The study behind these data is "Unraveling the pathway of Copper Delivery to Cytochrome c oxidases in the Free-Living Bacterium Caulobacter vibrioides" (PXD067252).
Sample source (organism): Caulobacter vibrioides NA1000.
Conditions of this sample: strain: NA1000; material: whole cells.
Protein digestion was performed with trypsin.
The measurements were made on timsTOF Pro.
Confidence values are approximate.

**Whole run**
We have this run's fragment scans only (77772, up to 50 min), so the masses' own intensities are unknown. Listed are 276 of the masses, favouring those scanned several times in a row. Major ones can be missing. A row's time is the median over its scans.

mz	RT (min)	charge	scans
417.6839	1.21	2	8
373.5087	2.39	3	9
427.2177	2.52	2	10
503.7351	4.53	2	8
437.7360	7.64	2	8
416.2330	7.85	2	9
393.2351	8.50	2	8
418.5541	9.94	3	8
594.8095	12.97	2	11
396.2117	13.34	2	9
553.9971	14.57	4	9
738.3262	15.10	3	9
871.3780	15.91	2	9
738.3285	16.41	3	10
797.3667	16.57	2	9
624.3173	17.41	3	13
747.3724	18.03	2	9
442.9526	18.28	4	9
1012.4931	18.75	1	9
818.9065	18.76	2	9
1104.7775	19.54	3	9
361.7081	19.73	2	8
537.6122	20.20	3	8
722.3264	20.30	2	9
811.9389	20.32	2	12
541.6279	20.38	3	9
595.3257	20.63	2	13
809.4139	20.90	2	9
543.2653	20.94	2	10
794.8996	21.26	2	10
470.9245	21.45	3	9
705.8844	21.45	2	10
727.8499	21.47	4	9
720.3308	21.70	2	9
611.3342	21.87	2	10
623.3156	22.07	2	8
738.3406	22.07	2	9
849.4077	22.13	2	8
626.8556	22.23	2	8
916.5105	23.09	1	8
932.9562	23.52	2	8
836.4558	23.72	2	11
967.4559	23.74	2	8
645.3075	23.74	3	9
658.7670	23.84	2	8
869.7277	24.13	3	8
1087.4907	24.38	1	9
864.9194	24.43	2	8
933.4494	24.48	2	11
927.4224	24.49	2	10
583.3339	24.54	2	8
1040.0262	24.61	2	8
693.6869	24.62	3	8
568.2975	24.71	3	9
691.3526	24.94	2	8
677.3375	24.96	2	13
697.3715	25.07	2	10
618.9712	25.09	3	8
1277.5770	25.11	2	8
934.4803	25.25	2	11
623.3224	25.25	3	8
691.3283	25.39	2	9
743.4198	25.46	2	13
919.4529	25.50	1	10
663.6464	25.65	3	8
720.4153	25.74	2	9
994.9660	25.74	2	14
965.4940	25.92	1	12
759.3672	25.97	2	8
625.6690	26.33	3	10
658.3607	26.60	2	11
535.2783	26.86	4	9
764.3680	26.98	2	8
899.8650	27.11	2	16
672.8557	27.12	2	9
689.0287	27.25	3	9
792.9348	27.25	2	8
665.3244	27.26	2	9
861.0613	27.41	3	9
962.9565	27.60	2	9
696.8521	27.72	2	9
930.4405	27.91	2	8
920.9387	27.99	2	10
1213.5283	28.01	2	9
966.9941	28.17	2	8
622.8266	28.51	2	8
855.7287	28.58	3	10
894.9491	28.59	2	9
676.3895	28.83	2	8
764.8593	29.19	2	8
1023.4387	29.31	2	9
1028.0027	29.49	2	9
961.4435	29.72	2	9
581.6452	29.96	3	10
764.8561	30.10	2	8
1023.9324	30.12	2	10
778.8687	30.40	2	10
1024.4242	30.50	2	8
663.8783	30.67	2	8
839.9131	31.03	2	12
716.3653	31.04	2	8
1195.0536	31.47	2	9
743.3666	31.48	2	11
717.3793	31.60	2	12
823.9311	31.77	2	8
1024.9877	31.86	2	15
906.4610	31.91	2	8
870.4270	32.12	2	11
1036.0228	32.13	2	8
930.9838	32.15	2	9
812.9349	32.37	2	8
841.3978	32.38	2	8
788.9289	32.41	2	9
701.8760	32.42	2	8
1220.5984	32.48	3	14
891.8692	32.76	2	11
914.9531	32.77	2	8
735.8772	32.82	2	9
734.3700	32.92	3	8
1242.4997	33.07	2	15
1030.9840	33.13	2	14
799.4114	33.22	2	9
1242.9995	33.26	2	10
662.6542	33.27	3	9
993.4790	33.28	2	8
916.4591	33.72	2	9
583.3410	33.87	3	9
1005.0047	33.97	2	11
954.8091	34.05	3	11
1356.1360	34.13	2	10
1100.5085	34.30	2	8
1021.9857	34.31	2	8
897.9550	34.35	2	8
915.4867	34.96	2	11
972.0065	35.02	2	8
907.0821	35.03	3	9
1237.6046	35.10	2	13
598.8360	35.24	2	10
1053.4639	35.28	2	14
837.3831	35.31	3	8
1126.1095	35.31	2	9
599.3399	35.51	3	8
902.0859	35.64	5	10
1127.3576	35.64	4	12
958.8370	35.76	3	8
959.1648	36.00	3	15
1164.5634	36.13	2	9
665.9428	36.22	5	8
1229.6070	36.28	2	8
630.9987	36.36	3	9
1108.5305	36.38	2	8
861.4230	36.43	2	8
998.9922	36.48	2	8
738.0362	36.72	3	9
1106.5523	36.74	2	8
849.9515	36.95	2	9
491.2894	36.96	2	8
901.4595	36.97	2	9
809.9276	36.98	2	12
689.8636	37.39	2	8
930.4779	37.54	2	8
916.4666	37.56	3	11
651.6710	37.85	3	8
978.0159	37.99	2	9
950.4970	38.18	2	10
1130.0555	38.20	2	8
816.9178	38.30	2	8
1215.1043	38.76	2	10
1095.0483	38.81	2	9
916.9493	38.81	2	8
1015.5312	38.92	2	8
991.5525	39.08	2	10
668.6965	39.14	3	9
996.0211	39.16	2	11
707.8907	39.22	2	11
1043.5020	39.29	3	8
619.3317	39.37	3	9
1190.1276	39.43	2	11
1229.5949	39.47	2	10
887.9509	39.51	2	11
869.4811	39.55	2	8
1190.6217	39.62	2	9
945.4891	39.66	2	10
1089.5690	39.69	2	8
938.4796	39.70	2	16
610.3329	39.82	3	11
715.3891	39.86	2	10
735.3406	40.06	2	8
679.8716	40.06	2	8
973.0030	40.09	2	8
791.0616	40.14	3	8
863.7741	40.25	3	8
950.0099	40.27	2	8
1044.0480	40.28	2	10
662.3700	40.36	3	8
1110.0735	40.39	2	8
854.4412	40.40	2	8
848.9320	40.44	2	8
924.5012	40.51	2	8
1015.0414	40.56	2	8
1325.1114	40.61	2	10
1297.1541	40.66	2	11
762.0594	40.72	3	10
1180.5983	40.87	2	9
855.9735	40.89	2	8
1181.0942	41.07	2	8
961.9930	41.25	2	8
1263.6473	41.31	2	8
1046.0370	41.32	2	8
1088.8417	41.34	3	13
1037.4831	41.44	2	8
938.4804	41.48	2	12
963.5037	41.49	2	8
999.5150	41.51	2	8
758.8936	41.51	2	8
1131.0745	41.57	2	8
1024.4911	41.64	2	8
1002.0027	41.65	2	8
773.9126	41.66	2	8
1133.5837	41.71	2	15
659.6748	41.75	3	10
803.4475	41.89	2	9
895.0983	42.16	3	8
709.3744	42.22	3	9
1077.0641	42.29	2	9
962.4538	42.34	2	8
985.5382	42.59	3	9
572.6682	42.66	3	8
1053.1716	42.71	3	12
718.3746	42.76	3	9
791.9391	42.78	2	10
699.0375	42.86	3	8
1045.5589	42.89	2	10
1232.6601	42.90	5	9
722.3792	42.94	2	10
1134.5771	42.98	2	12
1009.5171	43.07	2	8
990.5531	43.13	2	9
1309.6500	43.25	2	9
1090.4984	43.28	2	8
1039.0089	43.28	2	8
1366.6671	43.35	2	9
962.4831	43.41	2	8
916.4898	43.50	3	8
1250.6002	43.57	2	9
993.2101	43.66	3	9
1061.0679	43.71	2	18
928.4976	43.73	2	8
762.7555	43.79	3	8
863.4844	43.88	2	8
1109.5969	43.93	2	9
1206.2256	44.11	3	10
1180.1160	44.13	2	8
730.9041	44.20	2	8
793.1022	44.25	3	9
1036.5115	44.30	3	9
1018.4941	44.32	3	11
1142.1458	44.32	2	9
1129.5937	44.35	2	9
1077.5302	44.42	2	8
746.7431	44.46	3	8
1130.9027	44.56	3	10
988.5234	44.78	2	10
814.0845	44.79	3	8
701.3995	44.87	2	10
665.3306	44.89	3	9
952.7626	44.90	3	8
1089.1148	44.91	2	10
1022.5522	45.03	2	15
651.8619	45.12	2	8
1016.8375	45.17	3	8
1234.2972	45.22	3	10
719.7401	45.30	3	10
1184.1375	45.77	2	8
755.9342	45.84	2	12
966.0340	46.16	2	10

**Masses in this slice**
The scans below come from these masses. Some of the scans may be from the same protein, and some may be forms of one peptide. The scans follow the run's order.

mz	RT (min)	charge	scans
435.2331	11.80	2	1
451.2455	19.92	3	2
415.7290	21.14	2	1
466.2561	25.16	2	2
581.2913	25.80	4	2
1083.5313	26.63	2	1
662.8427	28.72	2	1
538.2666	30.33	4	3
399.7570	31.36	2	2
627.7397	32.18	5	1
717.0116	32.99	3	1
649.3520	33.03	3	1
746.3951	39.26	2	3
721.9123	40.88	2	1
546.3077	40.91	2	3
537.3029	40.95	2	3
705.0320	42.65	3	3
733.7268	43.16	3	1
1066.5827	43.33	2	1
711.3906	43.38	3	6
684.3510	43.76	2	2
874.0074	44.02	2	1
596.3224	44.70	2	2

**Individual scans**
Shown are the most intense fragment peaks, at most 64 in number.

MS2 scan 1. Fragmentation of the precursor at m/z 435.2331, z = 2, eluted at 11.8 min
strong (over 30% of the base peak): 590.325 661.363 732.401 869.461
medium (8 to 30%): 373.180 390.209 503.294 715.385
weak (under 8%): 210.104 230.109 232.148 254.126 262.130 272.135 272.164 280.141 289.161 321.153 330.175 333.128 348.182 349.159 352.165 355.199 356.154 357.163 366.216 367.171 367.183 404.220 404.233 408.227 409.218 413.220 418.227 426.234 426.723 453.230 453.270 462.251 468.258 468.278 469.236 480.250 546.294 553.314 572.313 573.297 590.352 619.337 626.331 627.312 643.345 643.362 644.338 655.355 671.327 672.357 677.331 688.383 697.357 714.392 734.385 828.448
Leading candidate: HAASLTGGR (0.99)
Protein: Tryptophan synthase beta chain (trpB, P12290)
Peaks accounted for:
  289.161 y3
  390.209 y4
  503.294 y5
  590.325 y6
  661.363 y7
  732.401 y8
  280.141 b3
  367.171 b4
  480.250 b5
  272.135 y3-17
  373.180 y4-17
  572.313 y6-18
  573.297 y6-17
  643.345 y7-18
  644.338 y7-17
  714.392 y8-18
  262.130 b3-18
  349.159 b4-18
  462.251 b5-18
  677.331 b8-18
  426.723 parent-17^2
  869.461 parent

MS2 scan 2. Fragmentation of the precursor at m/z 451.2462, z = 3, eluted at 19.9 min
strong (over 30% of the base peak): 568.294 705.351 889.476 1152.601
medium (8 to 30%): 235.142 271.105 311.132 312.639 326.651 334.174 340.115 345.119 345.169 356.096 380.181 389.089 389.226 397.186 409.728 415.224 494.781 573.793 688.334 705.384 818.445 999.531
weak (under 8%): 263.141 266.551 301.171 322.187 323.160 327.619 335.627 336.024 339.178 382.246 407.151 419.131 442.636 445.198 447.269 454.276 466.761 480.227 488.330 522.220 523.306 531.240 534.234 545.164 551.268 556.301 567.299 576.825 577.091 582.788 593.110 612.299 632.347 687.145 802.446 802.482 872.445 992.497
Leading candidate: TVYVALHANHAR (0.90)
Protein: Lysine 2,3-aminomutase (CCNA_00753, A0A0H3C4I7)
Peaks accounted for:
  568.294 y5
  705.351 y6
  818.445 y7
  409.728 y7^2
  889.476 y8
  494.781 y9^2
  480.227 y4-17
  551.268 y5-17
  688.334 y6-17
  872.445 y8-17
  263.141 int VY
  322.187 int ALH

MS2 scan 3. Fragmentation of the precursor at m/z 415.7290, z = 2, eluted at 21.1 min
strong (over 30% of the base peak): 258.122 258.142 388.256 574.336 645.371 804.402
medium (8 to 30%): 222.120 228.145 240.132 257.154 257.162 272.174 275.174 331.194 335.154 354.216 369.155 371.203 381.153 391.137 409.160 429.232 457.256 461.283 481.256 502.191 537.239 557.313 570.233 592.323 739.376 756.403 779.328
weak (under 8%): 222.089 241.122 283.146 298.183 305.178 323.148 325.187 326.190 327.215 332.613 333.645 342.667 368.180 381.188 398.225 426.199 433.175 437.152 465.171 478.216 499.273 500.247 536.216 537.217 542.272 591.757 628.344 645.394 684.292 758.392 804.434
Leading candidate: GQAWIQK (0.98)
Protein: N5-carboxyaminoimidazole ribonucleotide synthase (purK, A0A0H3CBG8)
Peaks accounted for:
  275.174 y2
  388.256 y3
  574.336 y4
  645.371 y5
  257.162 y2-18
  258.142 y2-17
  557.313 y4-17
  628.344 y5-17
  756.403 y6-17

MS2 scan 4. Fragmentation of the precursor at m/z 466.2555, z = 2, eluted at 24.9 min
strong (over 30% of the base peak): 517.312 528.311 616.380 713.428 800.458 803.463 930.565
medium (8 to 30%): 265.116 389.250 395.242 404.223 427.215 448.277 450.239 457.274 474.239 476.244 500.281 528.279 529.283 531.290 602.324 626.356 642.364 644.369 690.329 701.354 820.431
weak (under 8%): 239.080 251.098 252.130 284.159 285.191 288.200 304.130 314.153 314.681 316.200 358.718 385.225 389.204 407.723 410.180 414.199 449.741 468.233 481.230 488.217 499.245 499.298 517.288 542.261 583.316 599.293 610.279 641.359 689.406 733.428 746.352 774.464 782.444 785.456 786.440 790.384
Leading candidate: MSPVQTLR (0.99)
Protein: Lysine 2,3-aminomutase (CCNA_00753, A0A0H3C4I7)
Peaks accounted for:
  288.200 y2
  389.250 y3
  517.312 y4
  616.380 y5
  713.428 y6
  800.458 y7
  499.298 y4-18
  500.281 y4-17
  782.444 y7-18
  284.159 int SPV

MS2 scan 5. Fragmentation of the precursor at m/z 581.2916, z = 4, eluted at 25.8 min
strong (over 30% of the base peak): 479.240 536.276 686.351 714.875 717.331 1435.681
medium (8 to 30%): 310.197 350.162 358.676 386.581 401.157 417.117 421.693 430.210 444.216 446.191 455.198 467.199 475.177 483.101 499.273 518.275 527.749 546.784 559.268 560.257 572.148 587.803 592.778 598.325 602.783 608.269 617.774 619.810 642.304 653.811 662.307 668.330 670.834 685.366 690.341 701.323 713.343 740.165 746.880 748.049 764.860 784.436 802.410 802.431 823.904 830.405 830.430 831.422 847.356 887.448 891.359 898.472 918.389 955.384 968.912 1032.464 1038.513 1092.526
Leading candidate: RC[Carbamidomethyl]ELTGIGPM[Oxidation]VGHNVSHSNIK (0.99)
Protein: Large ribosomal subunit protein bL28 (rpmB, B8H0R5)
Peaks accounted for:
  598.325 y5
  685.366 y6
  784.436 y7
  898.472 y8
  518.275 y9^2
  546.784 y10^2
  479.240 y13^3
  746.880 y14^2
  559.268 b4
  717.331 b6
  830.430 b7
  887.448 b8
  444.216 b8^2
  668.330 y6-17
  587.803 y11-17^2
  714.875 y14-64^2
  642.304 b5-18
  350.162 b6-18^2
  802.431 a7

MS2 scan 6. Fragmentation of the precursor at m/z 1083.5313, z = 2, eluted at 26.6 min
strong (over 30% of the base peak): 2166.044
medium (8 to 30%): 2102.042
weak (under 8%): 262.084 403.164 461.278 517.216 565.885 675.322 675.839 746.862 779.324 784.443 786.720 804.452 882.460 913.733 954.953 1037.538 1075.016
Leading candidate: C[Carbamidomethyl]ELTGIGPM[Oxidation]VGHNVSHSNIK (0.60) or none of these (0.40)
Protein: Large ribosomal subunit protein bL28 (rpmB, B8H0R5), if the peptide is right
Peaks accounted for:
  461.278 y4
  784.443 y7
  882.460 y17^2
  403.164 b3
  262.084 a2
  1075.016 parent-17^2

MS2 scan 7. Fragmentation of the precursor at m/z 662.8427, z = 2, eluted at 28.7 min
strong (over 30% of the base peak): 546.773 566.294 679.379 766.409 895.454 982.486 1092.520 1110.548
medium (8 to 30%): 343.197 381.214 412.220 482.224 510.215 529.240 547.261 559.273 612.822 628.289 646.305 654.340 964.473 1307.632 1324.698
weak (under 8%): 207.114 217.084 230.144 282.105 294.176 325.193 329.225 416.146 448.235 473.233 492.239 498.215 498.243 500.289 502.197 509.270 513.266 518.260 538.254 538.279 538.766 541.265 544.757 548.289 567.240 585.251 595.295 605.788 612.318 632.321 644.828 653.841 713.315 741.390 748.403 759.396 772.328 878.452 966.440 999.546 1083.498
Leading candidate: TLQSESLGQSFK (0.99)
Protein: Large ribosomal subunit protein bL28 (rpmB, B8H0R5)
Peaks accounted for:
  381.214 y3
  509.270 y4
  566.294 y5
  679.379 y6
  766.409 y7
  895.454 y8
  448.235 y8^2
  982.486 y9
  1110.548 y10
  612.318 y11^2
  343.197 b3
  559.273 b5
  646.305 b6
  759.396 b7
  548.289 y5-18
  748.403 y7-18
  964.473 y9-18
  546.773 y10-18^2
  547.261 y10-17^2
  412.220 b4-18
  541.265 b5-18
  628.289 b6-18
  653.841 parent-18^2
  217.084 int SE

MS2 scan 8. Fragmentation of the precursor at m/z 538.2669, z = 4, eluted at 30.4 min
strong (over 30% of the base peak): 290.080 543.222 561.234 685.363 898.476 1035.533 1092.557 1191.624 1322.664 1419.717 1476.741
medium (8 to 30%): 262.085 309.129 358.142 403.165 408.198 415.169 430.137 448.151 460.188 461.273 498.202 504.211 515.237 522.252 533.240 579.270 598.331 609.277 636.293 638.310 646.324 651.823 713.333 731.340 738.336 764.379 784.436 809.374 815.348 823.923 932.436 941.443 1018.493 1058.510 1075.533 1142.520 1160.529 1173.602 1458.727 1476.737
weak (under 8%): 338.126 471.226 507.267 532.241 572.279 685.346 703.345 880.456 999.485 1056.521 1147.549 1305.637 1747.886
Against scan 5, this peptide measures about 172.10 Da lighter. The peaks in common include that scan's y5, y6, y7 and y8.
Leading candidate: C[Carbamidomethyl]ELTGIGPMVGHNVSHSNIK (0.99)
Protein: Large ribosomal subunit protein bL28 (rpmB, B8H0R5)
Peaks accounted for:
  461.273 y4
  598.331 y5
  685.363 y6
  784.436 y7
  898.476 y8
  1035.533 y9
  1092.557 y10
  1191.624 y11
  1322.664 y12
  1419.717 y13
  1476.737 y14
  823.923 y16^2
  1747.886 y17
  290.080 b2
  403.165 b3
  504.211 b4
  561.234 b5
  731.340 b7
  1058.510 b10
  880.456 y8-18
  1075.533 y10-17
  1173.602 y11-18
  1305.637 y12-17
  1458.727 y14-18
  543.222 b5-18
  713.333 b7-18
  262.085 a2
  533.240 a5
  703.345 a7
  309.129 int GHN
  408.198 int VGHN
  522.252 int PMVGH
  636.293 int PMVGHN

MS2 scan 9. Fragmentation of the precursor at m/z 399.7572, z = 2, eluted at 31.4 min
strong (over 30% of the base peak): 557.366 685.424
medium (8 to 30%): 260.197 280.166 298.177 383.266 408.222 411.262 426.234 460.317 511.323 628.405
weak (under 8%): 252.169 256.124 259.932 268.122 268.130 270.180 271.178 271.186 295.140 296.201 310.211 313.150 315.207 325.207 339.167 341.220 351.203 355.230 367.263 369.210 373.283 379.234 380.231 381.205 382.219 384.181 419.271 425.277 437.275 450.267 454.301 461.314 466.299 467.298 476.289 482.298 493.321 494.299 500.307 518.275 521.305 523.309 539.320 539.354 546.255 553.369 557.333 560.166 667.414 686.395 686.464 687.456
Leading candidate: IGAPSLLK (0.99)
Protein: N5-carboxyaminoimidazole ribonucleotide synthase (purK, A0A0H3CBG8)
Peaks accounted for:
  260.197 y2
  373.283 y3
  460.317 y4
  557.366 y5
  628.405 y6
  685.424 y7
  426.234 b5
  539.320 b6
  539.354 y5-18
  270.180 y5-18^2
  667.414 y7-18
  408.222 b5-18
  521.305 b6-18
  511.323 a6
  280.166 int PSL-18
  298.177 int PSL
  313.150 int GAPS
  411.262 int PSLL

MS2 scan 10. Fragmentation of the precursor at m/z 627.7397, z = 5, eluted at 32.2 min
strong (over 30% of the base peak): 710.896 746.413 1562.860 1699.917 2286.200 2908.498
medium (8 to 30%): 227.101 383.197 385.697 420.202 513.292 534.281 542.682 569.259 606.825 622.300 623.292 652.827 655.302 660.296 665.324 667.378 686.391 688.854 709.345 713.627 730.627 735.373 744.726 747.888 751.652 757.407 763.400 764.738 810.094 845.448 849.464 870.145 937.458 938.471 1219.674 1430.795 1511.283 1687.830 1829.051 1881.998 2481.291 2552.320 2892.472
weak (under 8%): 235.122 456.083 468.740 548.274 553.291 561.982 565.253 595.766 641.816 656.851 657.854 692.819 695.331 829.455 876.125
Leading candidate: LIGVEAAGHGVSTDKHAASLTGGRPGVLHGNR (0.90)
Protein: Tryptophan synthase beta chain (trpB, P12290)
Peaks accounted for:
  849.464 y8
  667.378 y13^2
  710.896 y14^2
  746.413 y15^2
  1562.860 y16
  1699.917 y17
  2481.291 y25
  2552.320 y26
  2908.498 y30
  1511.283 y31^2
  2286.200 b24

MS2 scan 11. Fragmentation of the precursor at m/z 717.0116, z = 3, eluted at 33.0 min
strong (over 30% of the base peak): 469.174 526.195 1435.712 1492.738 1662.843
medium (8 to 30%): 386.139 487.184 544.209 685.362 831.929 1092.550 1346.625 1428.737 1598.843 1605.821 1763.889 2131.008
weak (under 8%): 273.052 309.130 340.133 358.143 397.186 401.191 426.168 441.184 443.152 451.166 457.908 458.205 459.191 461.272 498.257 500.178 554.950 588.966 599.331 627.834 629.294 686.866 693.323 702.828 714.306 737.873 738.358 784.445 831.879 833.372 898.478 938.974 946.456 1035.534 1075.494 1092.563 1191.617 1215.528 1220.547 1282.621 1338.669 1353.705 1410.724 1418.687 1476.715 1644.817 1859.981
Against scan 8, this peptide measures about 1.03 Da lighter. The peaks in common include that scan's y4, y6, y7, y8, y9, y10 and y11.
Leading candidate: C[Pyro-carbamidomethyl]ELTGIGPM[Oxidation]VGHNVSHSNIK (0.75) or none of these (0.25)
Protein: Large ribosomal subunit protein bL28 (rpmB, B8H0R5), if the peptide is right
Peaks accounted for:
  461.272 y4
  685.362 y6
  784.445 y7
  898.478 y8
  1035.534 y9
  1092.550 y10
  1191.617 y11
  1338.669 y12
  1435.712 y13
  1492.738 y14
  1605.821 y15
  1662.843 y16
  831.929 y16^2
  1763.889 y17
  938.974 y18^2
  273.052 b2
  386.139 b3
  487.184 b4
  544.209 b5
  714.306 b7
  1418.687 y13-17
  1428.737 y14-64
  737.873 y14-18^2
  738.358 y14-17^2
  1598.843 y16-64
  1644.817 y16-18
  469.174 b4-18
  526.195 b5-18
  358.143 a3
  459.191 a4
  309.130 int GHN

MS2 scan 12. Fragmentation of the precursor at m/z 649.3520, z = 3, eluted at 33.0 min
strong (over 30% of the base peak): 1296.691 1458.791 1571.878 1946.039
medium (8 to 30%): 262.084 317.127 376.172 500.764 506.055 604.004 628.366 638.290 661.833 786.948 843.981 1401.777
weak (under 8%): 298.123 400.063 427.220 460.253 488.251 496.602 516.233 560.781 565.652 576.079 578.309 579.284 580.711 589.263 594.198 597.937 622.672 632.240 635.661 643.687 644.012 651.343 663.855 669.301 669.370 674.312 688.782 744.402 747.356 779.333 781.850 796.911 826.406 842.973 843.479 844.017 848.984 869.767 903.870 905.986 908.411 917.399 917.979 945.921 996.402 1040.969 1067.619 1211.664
Leading candidate: M[Oxidation]NLLGAEVRPVSSGTGTLK (0.90)
Protein: Tryptophan synthase beta chain (trpB, P12290)
Peaks accounted for:
  1401.777 y14
  1458.791 y15
  1571.878 y16
  842.973 y17^2
  262.084 b2
  488.251 b4
  500.764 b9^2
  826.406 b8-18
  460.253 a4
  1946.039 parent
  843.479 y17^2+i

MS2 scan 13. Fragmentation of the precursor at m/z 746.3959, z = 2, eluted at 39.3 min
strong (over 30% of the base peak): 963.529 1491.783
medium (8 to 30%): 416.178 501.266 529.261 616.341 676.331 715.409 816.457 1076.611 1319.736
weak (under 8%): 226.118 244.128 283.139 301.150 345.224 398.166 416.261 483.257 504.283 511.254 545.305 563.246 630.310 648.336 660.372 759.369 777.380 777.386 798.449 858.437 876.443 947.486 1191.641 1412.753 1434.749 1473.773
Leading candidate: GDKDIFTVAEALGR (0.99)
Protein: Tryptophan synthase beta chain (trpB, P12290)
Peaks accounted for:
  345.224 y3
  416.261 y4
  545.305 y5
  616.341 y6
  715.409 y7
  816.457 y8
  963.529 y9
  1076.611 y10
  1191.641 y11
  1319.736 y12
  660.372 y12^2
  1434.749 y13
  301.150 b3
  416.178 b4
  529.261 b5
  676.331 b6
  777.380 b7
  876.443 b8
  947.486 b9
  798.449 y8-18
  283.139 b3-18
  398.166 b4-18
  511.254 b5-18
  759.369 b7-18
  858.437 b8-18
  501.266 a5
  648.336 a6
  1491.783 parent
  244.128 int DK
  504.283 int KDIF

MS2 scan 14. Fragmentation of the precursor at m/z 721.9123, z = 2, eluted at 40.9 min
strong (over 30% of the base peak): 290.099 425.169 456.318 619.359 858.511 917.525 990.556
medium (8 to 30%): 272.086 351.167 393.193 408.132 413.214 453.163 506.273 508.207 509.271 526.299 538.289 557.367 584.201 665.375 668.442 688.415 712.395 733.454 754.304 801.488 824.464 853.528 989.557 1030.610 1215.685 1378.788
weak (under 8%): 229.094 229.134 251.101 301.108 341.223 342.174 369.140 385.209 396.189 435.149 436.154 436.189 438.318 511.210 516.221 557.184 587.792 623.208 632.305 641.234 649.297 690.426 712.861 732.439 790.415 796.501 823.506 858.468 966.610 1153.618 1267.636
Leading candidate: INNALGQILLAM[Oxidation]R (0.99)
Protein: Tryptophan synthase beta chain (trpB, P12290)
Peaks accounted for:
  393.193 y3
  506.273 y4
  619.359 y5
  732.439 y6
  917.525 y8
  1030.610 y9
  1215.685 y11
  665.375 y12^2
  342.174 b3
  413.214 b4
  526.299 b5
  824.464 b8
  668.442 y6-64
  796.501 y7-64
  853.528 y8-64
  966.610 y9-64
  396.189 b4-17
  509.271 b5-17
Looks chimeric with: SSDYMGLMTPVLK/2 at m/z 721.36, with b3 290.099, b4 453.163, y4 456.318, y5 557.367, b5 584.201, b7 754.304, y7 801.488, y8 858.511, y9 989.557, y11 1267.636

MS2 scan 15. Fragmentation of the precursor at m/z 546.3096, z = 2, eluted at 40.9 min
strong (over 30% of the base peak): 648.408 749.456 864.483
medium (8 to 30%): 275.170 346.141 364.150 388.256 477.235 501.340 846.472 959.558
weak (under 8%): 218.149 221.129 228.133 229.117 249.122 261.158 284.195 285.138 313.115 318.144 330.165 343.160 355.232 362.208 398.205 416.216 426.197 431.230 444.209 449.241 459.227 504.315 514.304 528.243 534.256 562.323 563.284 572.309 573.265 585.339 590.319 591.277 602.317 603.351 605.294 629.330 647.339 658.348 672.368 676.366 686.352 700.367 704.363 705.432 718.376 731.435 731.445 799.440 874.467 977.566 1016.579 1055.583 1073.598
Leading candidate: GGLDTFLLGAK (0.99)
Protein: Large ribosomal subunit protein bL28 (rpmB, B8H0R5)
Peaks accounted for:
  218.149 y2
  275.170 y3
  388.256 y4
  501.340 y5
  648.408 y6
  749.456 y7
  864.483 y8
  977.566 y9
  228.133 b3
  343.160 b4
  444.209 b5
  591.277 b6
  704.363 b7
  874.467 b9
  731.445 y7-18
  846.472 y8-18
  959.558 y9-18
  1016.579 y10-18
  426.197 b5-18
  573.265 b6-18
  686.352 b7-18
  799.440 b8-18
  416.216 a5
  563.284 a6
  676.366 a7
  221.129 int TF-28
  229.117 int LD
  249.122 int TF
  261.158 int FL
  284.195 int LLG
  330.165 int LDT
  346.141 int DTF-18
  355.232 int LLGA
  362.208 int TFL
  364.150 int DTF
  477.235 int LDTF

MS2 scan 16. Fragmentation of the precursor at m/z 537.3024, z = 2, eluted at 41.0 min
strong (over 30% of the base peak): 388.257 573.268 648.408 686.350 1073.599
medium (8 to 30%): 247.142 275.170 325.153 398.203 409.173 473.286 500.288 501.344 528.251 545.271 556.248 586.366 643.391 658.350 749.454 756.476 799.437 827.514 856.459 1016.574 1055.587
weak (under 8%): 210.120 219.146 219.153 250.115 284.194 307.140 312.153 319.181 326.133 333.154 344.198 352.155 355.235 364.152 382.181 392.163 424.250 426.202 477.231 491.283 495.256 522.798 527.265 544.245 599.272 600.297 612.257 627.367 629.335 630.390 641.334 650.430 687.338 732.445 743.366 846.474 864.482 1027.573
Leading candidate: GGLD[Dehydrated]TFLLGAK (0.30) or none of these (0.70)
Protein: Large ribosomal subunit protein bL28 (rpmB, B8H0R5), if the peptide is right
Peaks accounted for:
  275.170 y3
  388.257 y4
  501.344 y5
  648.408 y6
  749.454 y7
  846.474 y8
  1016.574 y10
  325.153 b4
  426.202 b5
  573.268 b6
  686.350 b7
  799.437 b8
  856.459 b9
  500.288 y10-17^2
  210.120 b3-18
  307.140 b4-18
  398.203 a5
  545.271 a6
  1073.599 parent
  355.235 int LLGA

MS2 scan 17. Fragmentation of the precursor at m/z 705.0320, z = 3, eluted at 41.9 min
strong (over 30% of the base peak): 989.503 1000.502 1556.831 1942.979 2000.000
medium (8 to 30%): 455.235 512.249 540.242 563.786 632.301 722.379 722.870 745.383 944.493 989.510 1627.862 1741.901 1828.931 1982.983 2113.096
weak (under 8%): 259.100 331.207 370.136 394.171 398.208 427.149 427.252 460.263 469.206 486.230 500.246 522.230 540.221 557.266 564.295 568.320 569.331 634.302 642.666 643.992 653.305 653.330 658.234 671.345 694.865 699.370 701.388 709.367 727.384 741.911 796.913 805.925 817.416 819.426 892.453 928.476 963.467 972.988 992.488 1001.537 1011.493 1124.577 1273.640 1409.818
Leading candidate: IGGGSNAIGLFHPFLGDEGVR (0.99)
Protein: Tryptophan synthase beta chain (trpB, P12290)
Peaks accounted for:
  331.207 y3
  632.301 y6
  745.383 y7
  892.453 y8
  989.503 y9
  563.786 y10^2
  1273.640 y11
  722.379 y13^2
  1556.831 y14
  1627.862 y15
  1741.901 y16
  1828.931 y17
  1942.979 y19
  2000.000 y20
  1000.502 y20^2
  486.230 b6
  557.266 b7
  1124.577 b12
  805.925 y15-17^2
  963.467 y19-17^2
  1982.983 y20-17
  469.206 b6-17
  540.242 b7-17
  653.330 b8-17
  709.367 b9-18
  2113.096 parent

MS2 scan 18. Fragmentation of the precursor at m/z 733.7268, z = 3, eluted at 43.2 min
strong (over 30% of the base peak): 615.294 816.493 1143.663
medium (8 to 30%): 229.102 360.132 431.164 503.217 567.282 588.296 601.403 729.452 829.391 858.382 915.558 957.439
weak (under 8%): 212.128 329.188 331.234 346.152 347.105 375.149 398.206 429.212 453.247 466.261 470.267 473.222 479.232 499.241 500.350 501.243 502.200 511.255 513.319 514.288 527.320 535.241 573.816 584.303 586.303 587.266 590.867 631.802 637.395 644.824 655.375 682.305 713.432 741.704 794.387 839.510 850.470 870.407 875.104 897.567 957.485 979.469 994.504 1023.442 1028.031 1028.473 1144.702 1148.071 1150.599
Leading candidate: AAC[Carbamidomethyl]AQIVDAGVPMVSQTVLLR (0.99)
Protein: Lysine 2,3-aminomutase (CCNA_00753, A0A0H3C4I7)
Peaks accounted for:
  500.350 y4
  601.403 y5
  729.452 y6
  816.493 y7
  915.558 y8
  1143.663 y10
  502.200 b5
  615.294 b6
  829.391 b8
  957.439 b10
  897.567 y8-18
  229.102 int PM
  360.132 int C[Carbamidomethyl]AQ

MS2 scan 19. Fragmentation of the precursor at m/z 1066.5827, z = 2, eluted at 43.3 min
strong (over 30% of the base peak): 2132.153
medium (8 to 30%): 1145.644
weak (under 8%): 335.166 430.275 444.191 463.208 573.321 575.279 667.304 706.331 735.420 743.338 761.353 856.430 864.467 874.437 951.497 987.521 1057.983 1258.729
Leading candidate: LC[Carbamidomethyl]STLEGIIPALEPAHALAR (0.90)
Protein: Tryptophan synthase beta chain (trpB, P12290)
Peaks accounted for:
  430.275 y4
  735.420 y7
  864.467 y8
  1145.644 y11
  573.321 y11^2
  1258.729 y12
  575.279 b5
  761.353 b7
  874.437 b8
  987.521 b9
  444.191 b4-18
  743.338 b7-18
  856.430 b8-18
  2132.153 parent

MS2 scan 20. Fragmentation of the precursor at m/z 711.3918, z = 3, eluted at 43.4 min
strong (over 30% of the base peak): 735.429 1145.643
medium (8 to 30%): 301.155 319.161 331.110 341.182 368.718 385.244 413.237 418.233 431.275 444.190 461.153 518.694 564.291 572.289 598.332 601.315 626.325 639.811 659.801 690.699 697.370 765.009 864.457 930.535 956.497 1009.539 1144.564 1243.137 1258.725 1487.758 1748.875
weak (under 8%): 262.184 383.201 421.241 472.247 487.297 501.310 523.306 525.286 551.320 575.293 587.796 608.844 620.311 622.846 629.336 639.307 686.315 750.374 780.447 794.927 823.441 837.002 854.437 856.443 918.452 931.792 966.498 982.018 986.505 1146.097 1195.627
The same neutral mass as scan 19, in a different charge state and at about the same time. Recurring here: that scan's b5, y7, y8, y11 and y12.
Leading candidate: LC[Carbamidomethyl]STLEGIIPALEPAHALAR (0.90)
Protein: Tryptophan synthase beta chain (trpB, P12290)
Peaks accounted for:
  735.429 y7
  864.457 y8
  1145.643 y11
  1258.725 y12
  575.293 b5
  444.190 b4-18
  686.315 b6-18
  413.237 int LEGI
Looks chimeric with: LVAGDPVSGHRPSVDVLFNSVAHAVGDK/4 at m/z 711.62, with y3 319.161, y4 418.233, y6 626.325, b15 1487.758

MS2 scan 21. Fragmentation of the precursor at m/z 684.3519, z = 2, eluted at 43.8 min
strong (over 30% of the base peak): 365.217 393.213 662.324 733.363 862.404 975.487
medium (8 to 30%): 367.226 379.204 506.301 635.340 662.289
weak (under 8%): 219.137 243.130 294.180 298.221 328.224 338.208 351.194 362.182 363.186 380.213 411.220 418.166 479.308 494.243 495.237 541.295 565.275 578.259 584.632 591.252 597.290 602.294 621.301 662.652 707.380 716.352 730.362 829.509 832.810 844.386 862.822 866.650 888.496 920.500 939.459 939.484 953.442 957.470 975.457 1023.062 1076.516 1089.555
Leading candidate: [Gln->pyro-Glu]-QPAILEAPADFGR (0.99)
Protein: N5-carboxyaminoimidazole ribonucleotide synthase (purK, A0A0H3CBG8)
Peaks accounted for:
  379.204 y3
  494.243 y4
  565.275 y5
  662.324 y6
  733.363 y7
  862.404 y8
  975.487 y9
  393.213 b4
  506.301 b5
  635.340 b6
  362.182 y3-17
  844.386 y8-18
  957.470 y9-18
  365.217 a4

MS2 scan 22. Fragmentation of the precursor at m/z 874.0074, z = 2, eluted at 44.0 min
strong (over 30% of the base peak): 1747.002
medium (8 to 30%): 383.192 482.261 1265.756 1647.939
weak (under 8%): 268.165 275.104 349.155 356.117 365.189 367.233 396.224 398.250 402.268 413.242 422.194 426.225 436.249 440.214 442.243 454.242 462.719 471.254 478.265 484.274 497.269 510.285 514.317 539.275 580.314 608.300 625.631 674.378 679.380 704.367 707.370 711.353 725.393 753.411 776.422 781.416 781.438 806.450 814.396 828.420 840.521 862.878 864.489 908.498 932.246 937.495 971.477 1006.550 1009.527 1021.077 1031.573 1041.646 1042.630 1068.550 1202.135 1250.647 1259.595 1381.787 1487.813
Leading candidate: VPAVDPGAVTPELVAALK (0.99)
Protein: Lysine 2,3-aminomutase (CCNA_00753, A0A0H3C4I7)
Peaks accounted for:
  402.268 y4
  840.521 y8
  1265.756 y13
  1647.939 y17
  268.165 b3
  367.233 b4
  482.261 b5
  707.370 b8
  806.450 b9
  1487.813 b16
  679.380 a8
  1747.002 parent
  383.192 int PAVD
  413.242 int ELVA

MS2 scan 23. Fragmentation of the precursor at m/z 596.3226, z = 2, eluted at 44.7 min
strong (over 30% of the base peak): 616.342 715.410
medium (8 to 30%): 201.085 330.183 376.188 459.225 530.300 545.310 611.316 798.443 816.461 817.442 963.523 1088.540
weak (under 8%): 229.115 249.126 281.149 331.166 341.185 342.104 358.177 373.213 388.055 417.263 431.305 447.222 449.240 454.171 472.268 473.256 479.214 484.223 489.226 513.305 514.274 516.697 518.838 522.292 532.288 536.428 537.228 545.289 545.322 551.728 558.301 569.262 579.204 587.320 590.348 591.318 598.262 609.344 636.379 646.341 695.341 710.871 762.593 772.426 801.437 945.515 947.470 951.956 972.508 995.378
Compared with scan 13, the neutral mass is about 300.15 Da lighter. Shared peaks include that scan's y5, y6, y7, y8 and y9. Shifted by that mass: scan 13's b5 to 229.115 (b2 here), b6 to 376.188 (b3 here).
Leading candidate: DIFTVAEALGR (0.99)
Protein: Tryptophan synthase beta chain (trpB, P12290)
Peaks accounted for:
  545.310 y5
  616.342 y6
  715.410 y7
  816.461 y8
  963.523 y9
  229.115 b2
  376.188 b3
  798.443 y8-18
  945.515 y9-18
  473.256 y9-18^2
  530.300 y10-17^2
  358.177 b3-18
  459.225 b4-18
  558.301 b5-18
  587.320 parent-18^2
  201.085 int AE
  249.126 int FT

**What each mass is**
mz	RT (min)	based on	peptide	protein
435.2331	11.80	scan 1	HAASLTGGR	trpB
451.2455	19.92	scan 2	TVYVALHANHAR	Lysine 2,3-aminomutase (A0A0H3C4I7)
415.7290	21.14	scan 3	GQAWIQK	purK
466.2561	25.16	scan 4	MSPVQTLR	Lysine 2,3-aminomutase (A0A0H3C4I7)
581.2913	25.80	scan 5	RC[Carbamidomethyl]ELTGIGPM[Oxidation]VGHNVSHSNIK	rpmB
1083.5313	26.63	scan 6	C[Carbamidomethyl]ELTGIGPM[Oxidation]VGHNVSHSNIK (uncertain)	rpmB, if the peptide is right
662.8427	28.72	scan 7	TLQSESLGQSFK	rpmB
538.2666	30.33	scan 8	C[Carbamidomethyl]ELTGIGPMVGHNVSHSNIK	rpmB
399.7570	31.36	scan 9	IGAPSLLK	purK
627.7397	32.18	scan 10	LIGVEAAGHGVSTDKHAASLTGGRPGVLHGNR	trpB
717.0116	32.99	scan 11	C[Pyro-carbamidomethyl]ELTGIGPM[Oxidation]VGHNVSHSNIK (uncertain)	rpmB, if the peptide is right
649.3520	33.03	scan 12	M[Oxidation]NLLGAEVRPVSSGTGTLK	trpB
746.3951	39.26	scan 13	GDKDIFTVAEALGR	trpB
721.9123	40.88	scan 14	INNALGQILLAM[Oxidation]R	trpB
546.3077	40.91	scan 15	GGLDTFLLGAK	rpmB
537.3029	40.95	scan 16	GGLD[Dehydrated]TFLLGAK (only a guess)	rpmB, if the peptide is right
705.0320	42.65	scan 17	IGGGSNAIGLFHPFLGDEGVR	trpB
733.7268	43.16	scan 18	AAC[Carbamidomethyl]AQIVDAGVPMVSQTVLLR	Lysine 2,3-aminomutase (A0A0H3C4I7)
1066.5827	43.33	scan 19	LC[Carbamidomethyl]STLEGIIPALEPAHALAR	trpB
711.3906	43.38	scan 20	LC[Carbamidomethyl]STLEGIIPALEPAHALAR	trpB
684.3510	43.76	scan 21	[Gln->pyro-Glu]-QPAILEAPADFGR	purK
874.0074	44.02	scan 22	VPAVDPGAVTPELVAALK	Lysine 2,3-aminomutase (A0A0H3C4I7)
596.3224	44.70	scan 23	DIFTVAEALGR	trpB

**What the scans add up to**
- Scans 1, 10, 12, 13, 14, 17, 19, 20 and 23: 8 peptides of Tryptophan synthase beta chain (trpB, P12290). These scans cover residues 100-112, 161-179, 243-295, 350-369 and 391-404 of its 406 residues.
- Scans 2, 4, 18 and 22: 4 peptides of Lysine 2,3-aminomutase (CCNA_00753, A0A0H3C4I7). These scans cover residues 1-8, 183-200, 205-216 and 224-244 of its 345 residues.
- Scans 3, 9 and 21: 3 peptides of N5-carboxyaminoimidazole ribonucleotide synthase (purK, A0A0H3CBG8). These scans cover residues 142-149, 159-165 and 179-191 of its 361 residues.
- Scans 5, 7, 8 and 15: 4 peptides of Large ribosomal subunit protein bL28 (rpmB, B8H0R5). These scans cover residues 4-24, 37-48 and 63-73 of its 99 residues. Scans 6, 11 and 16 may belong here too.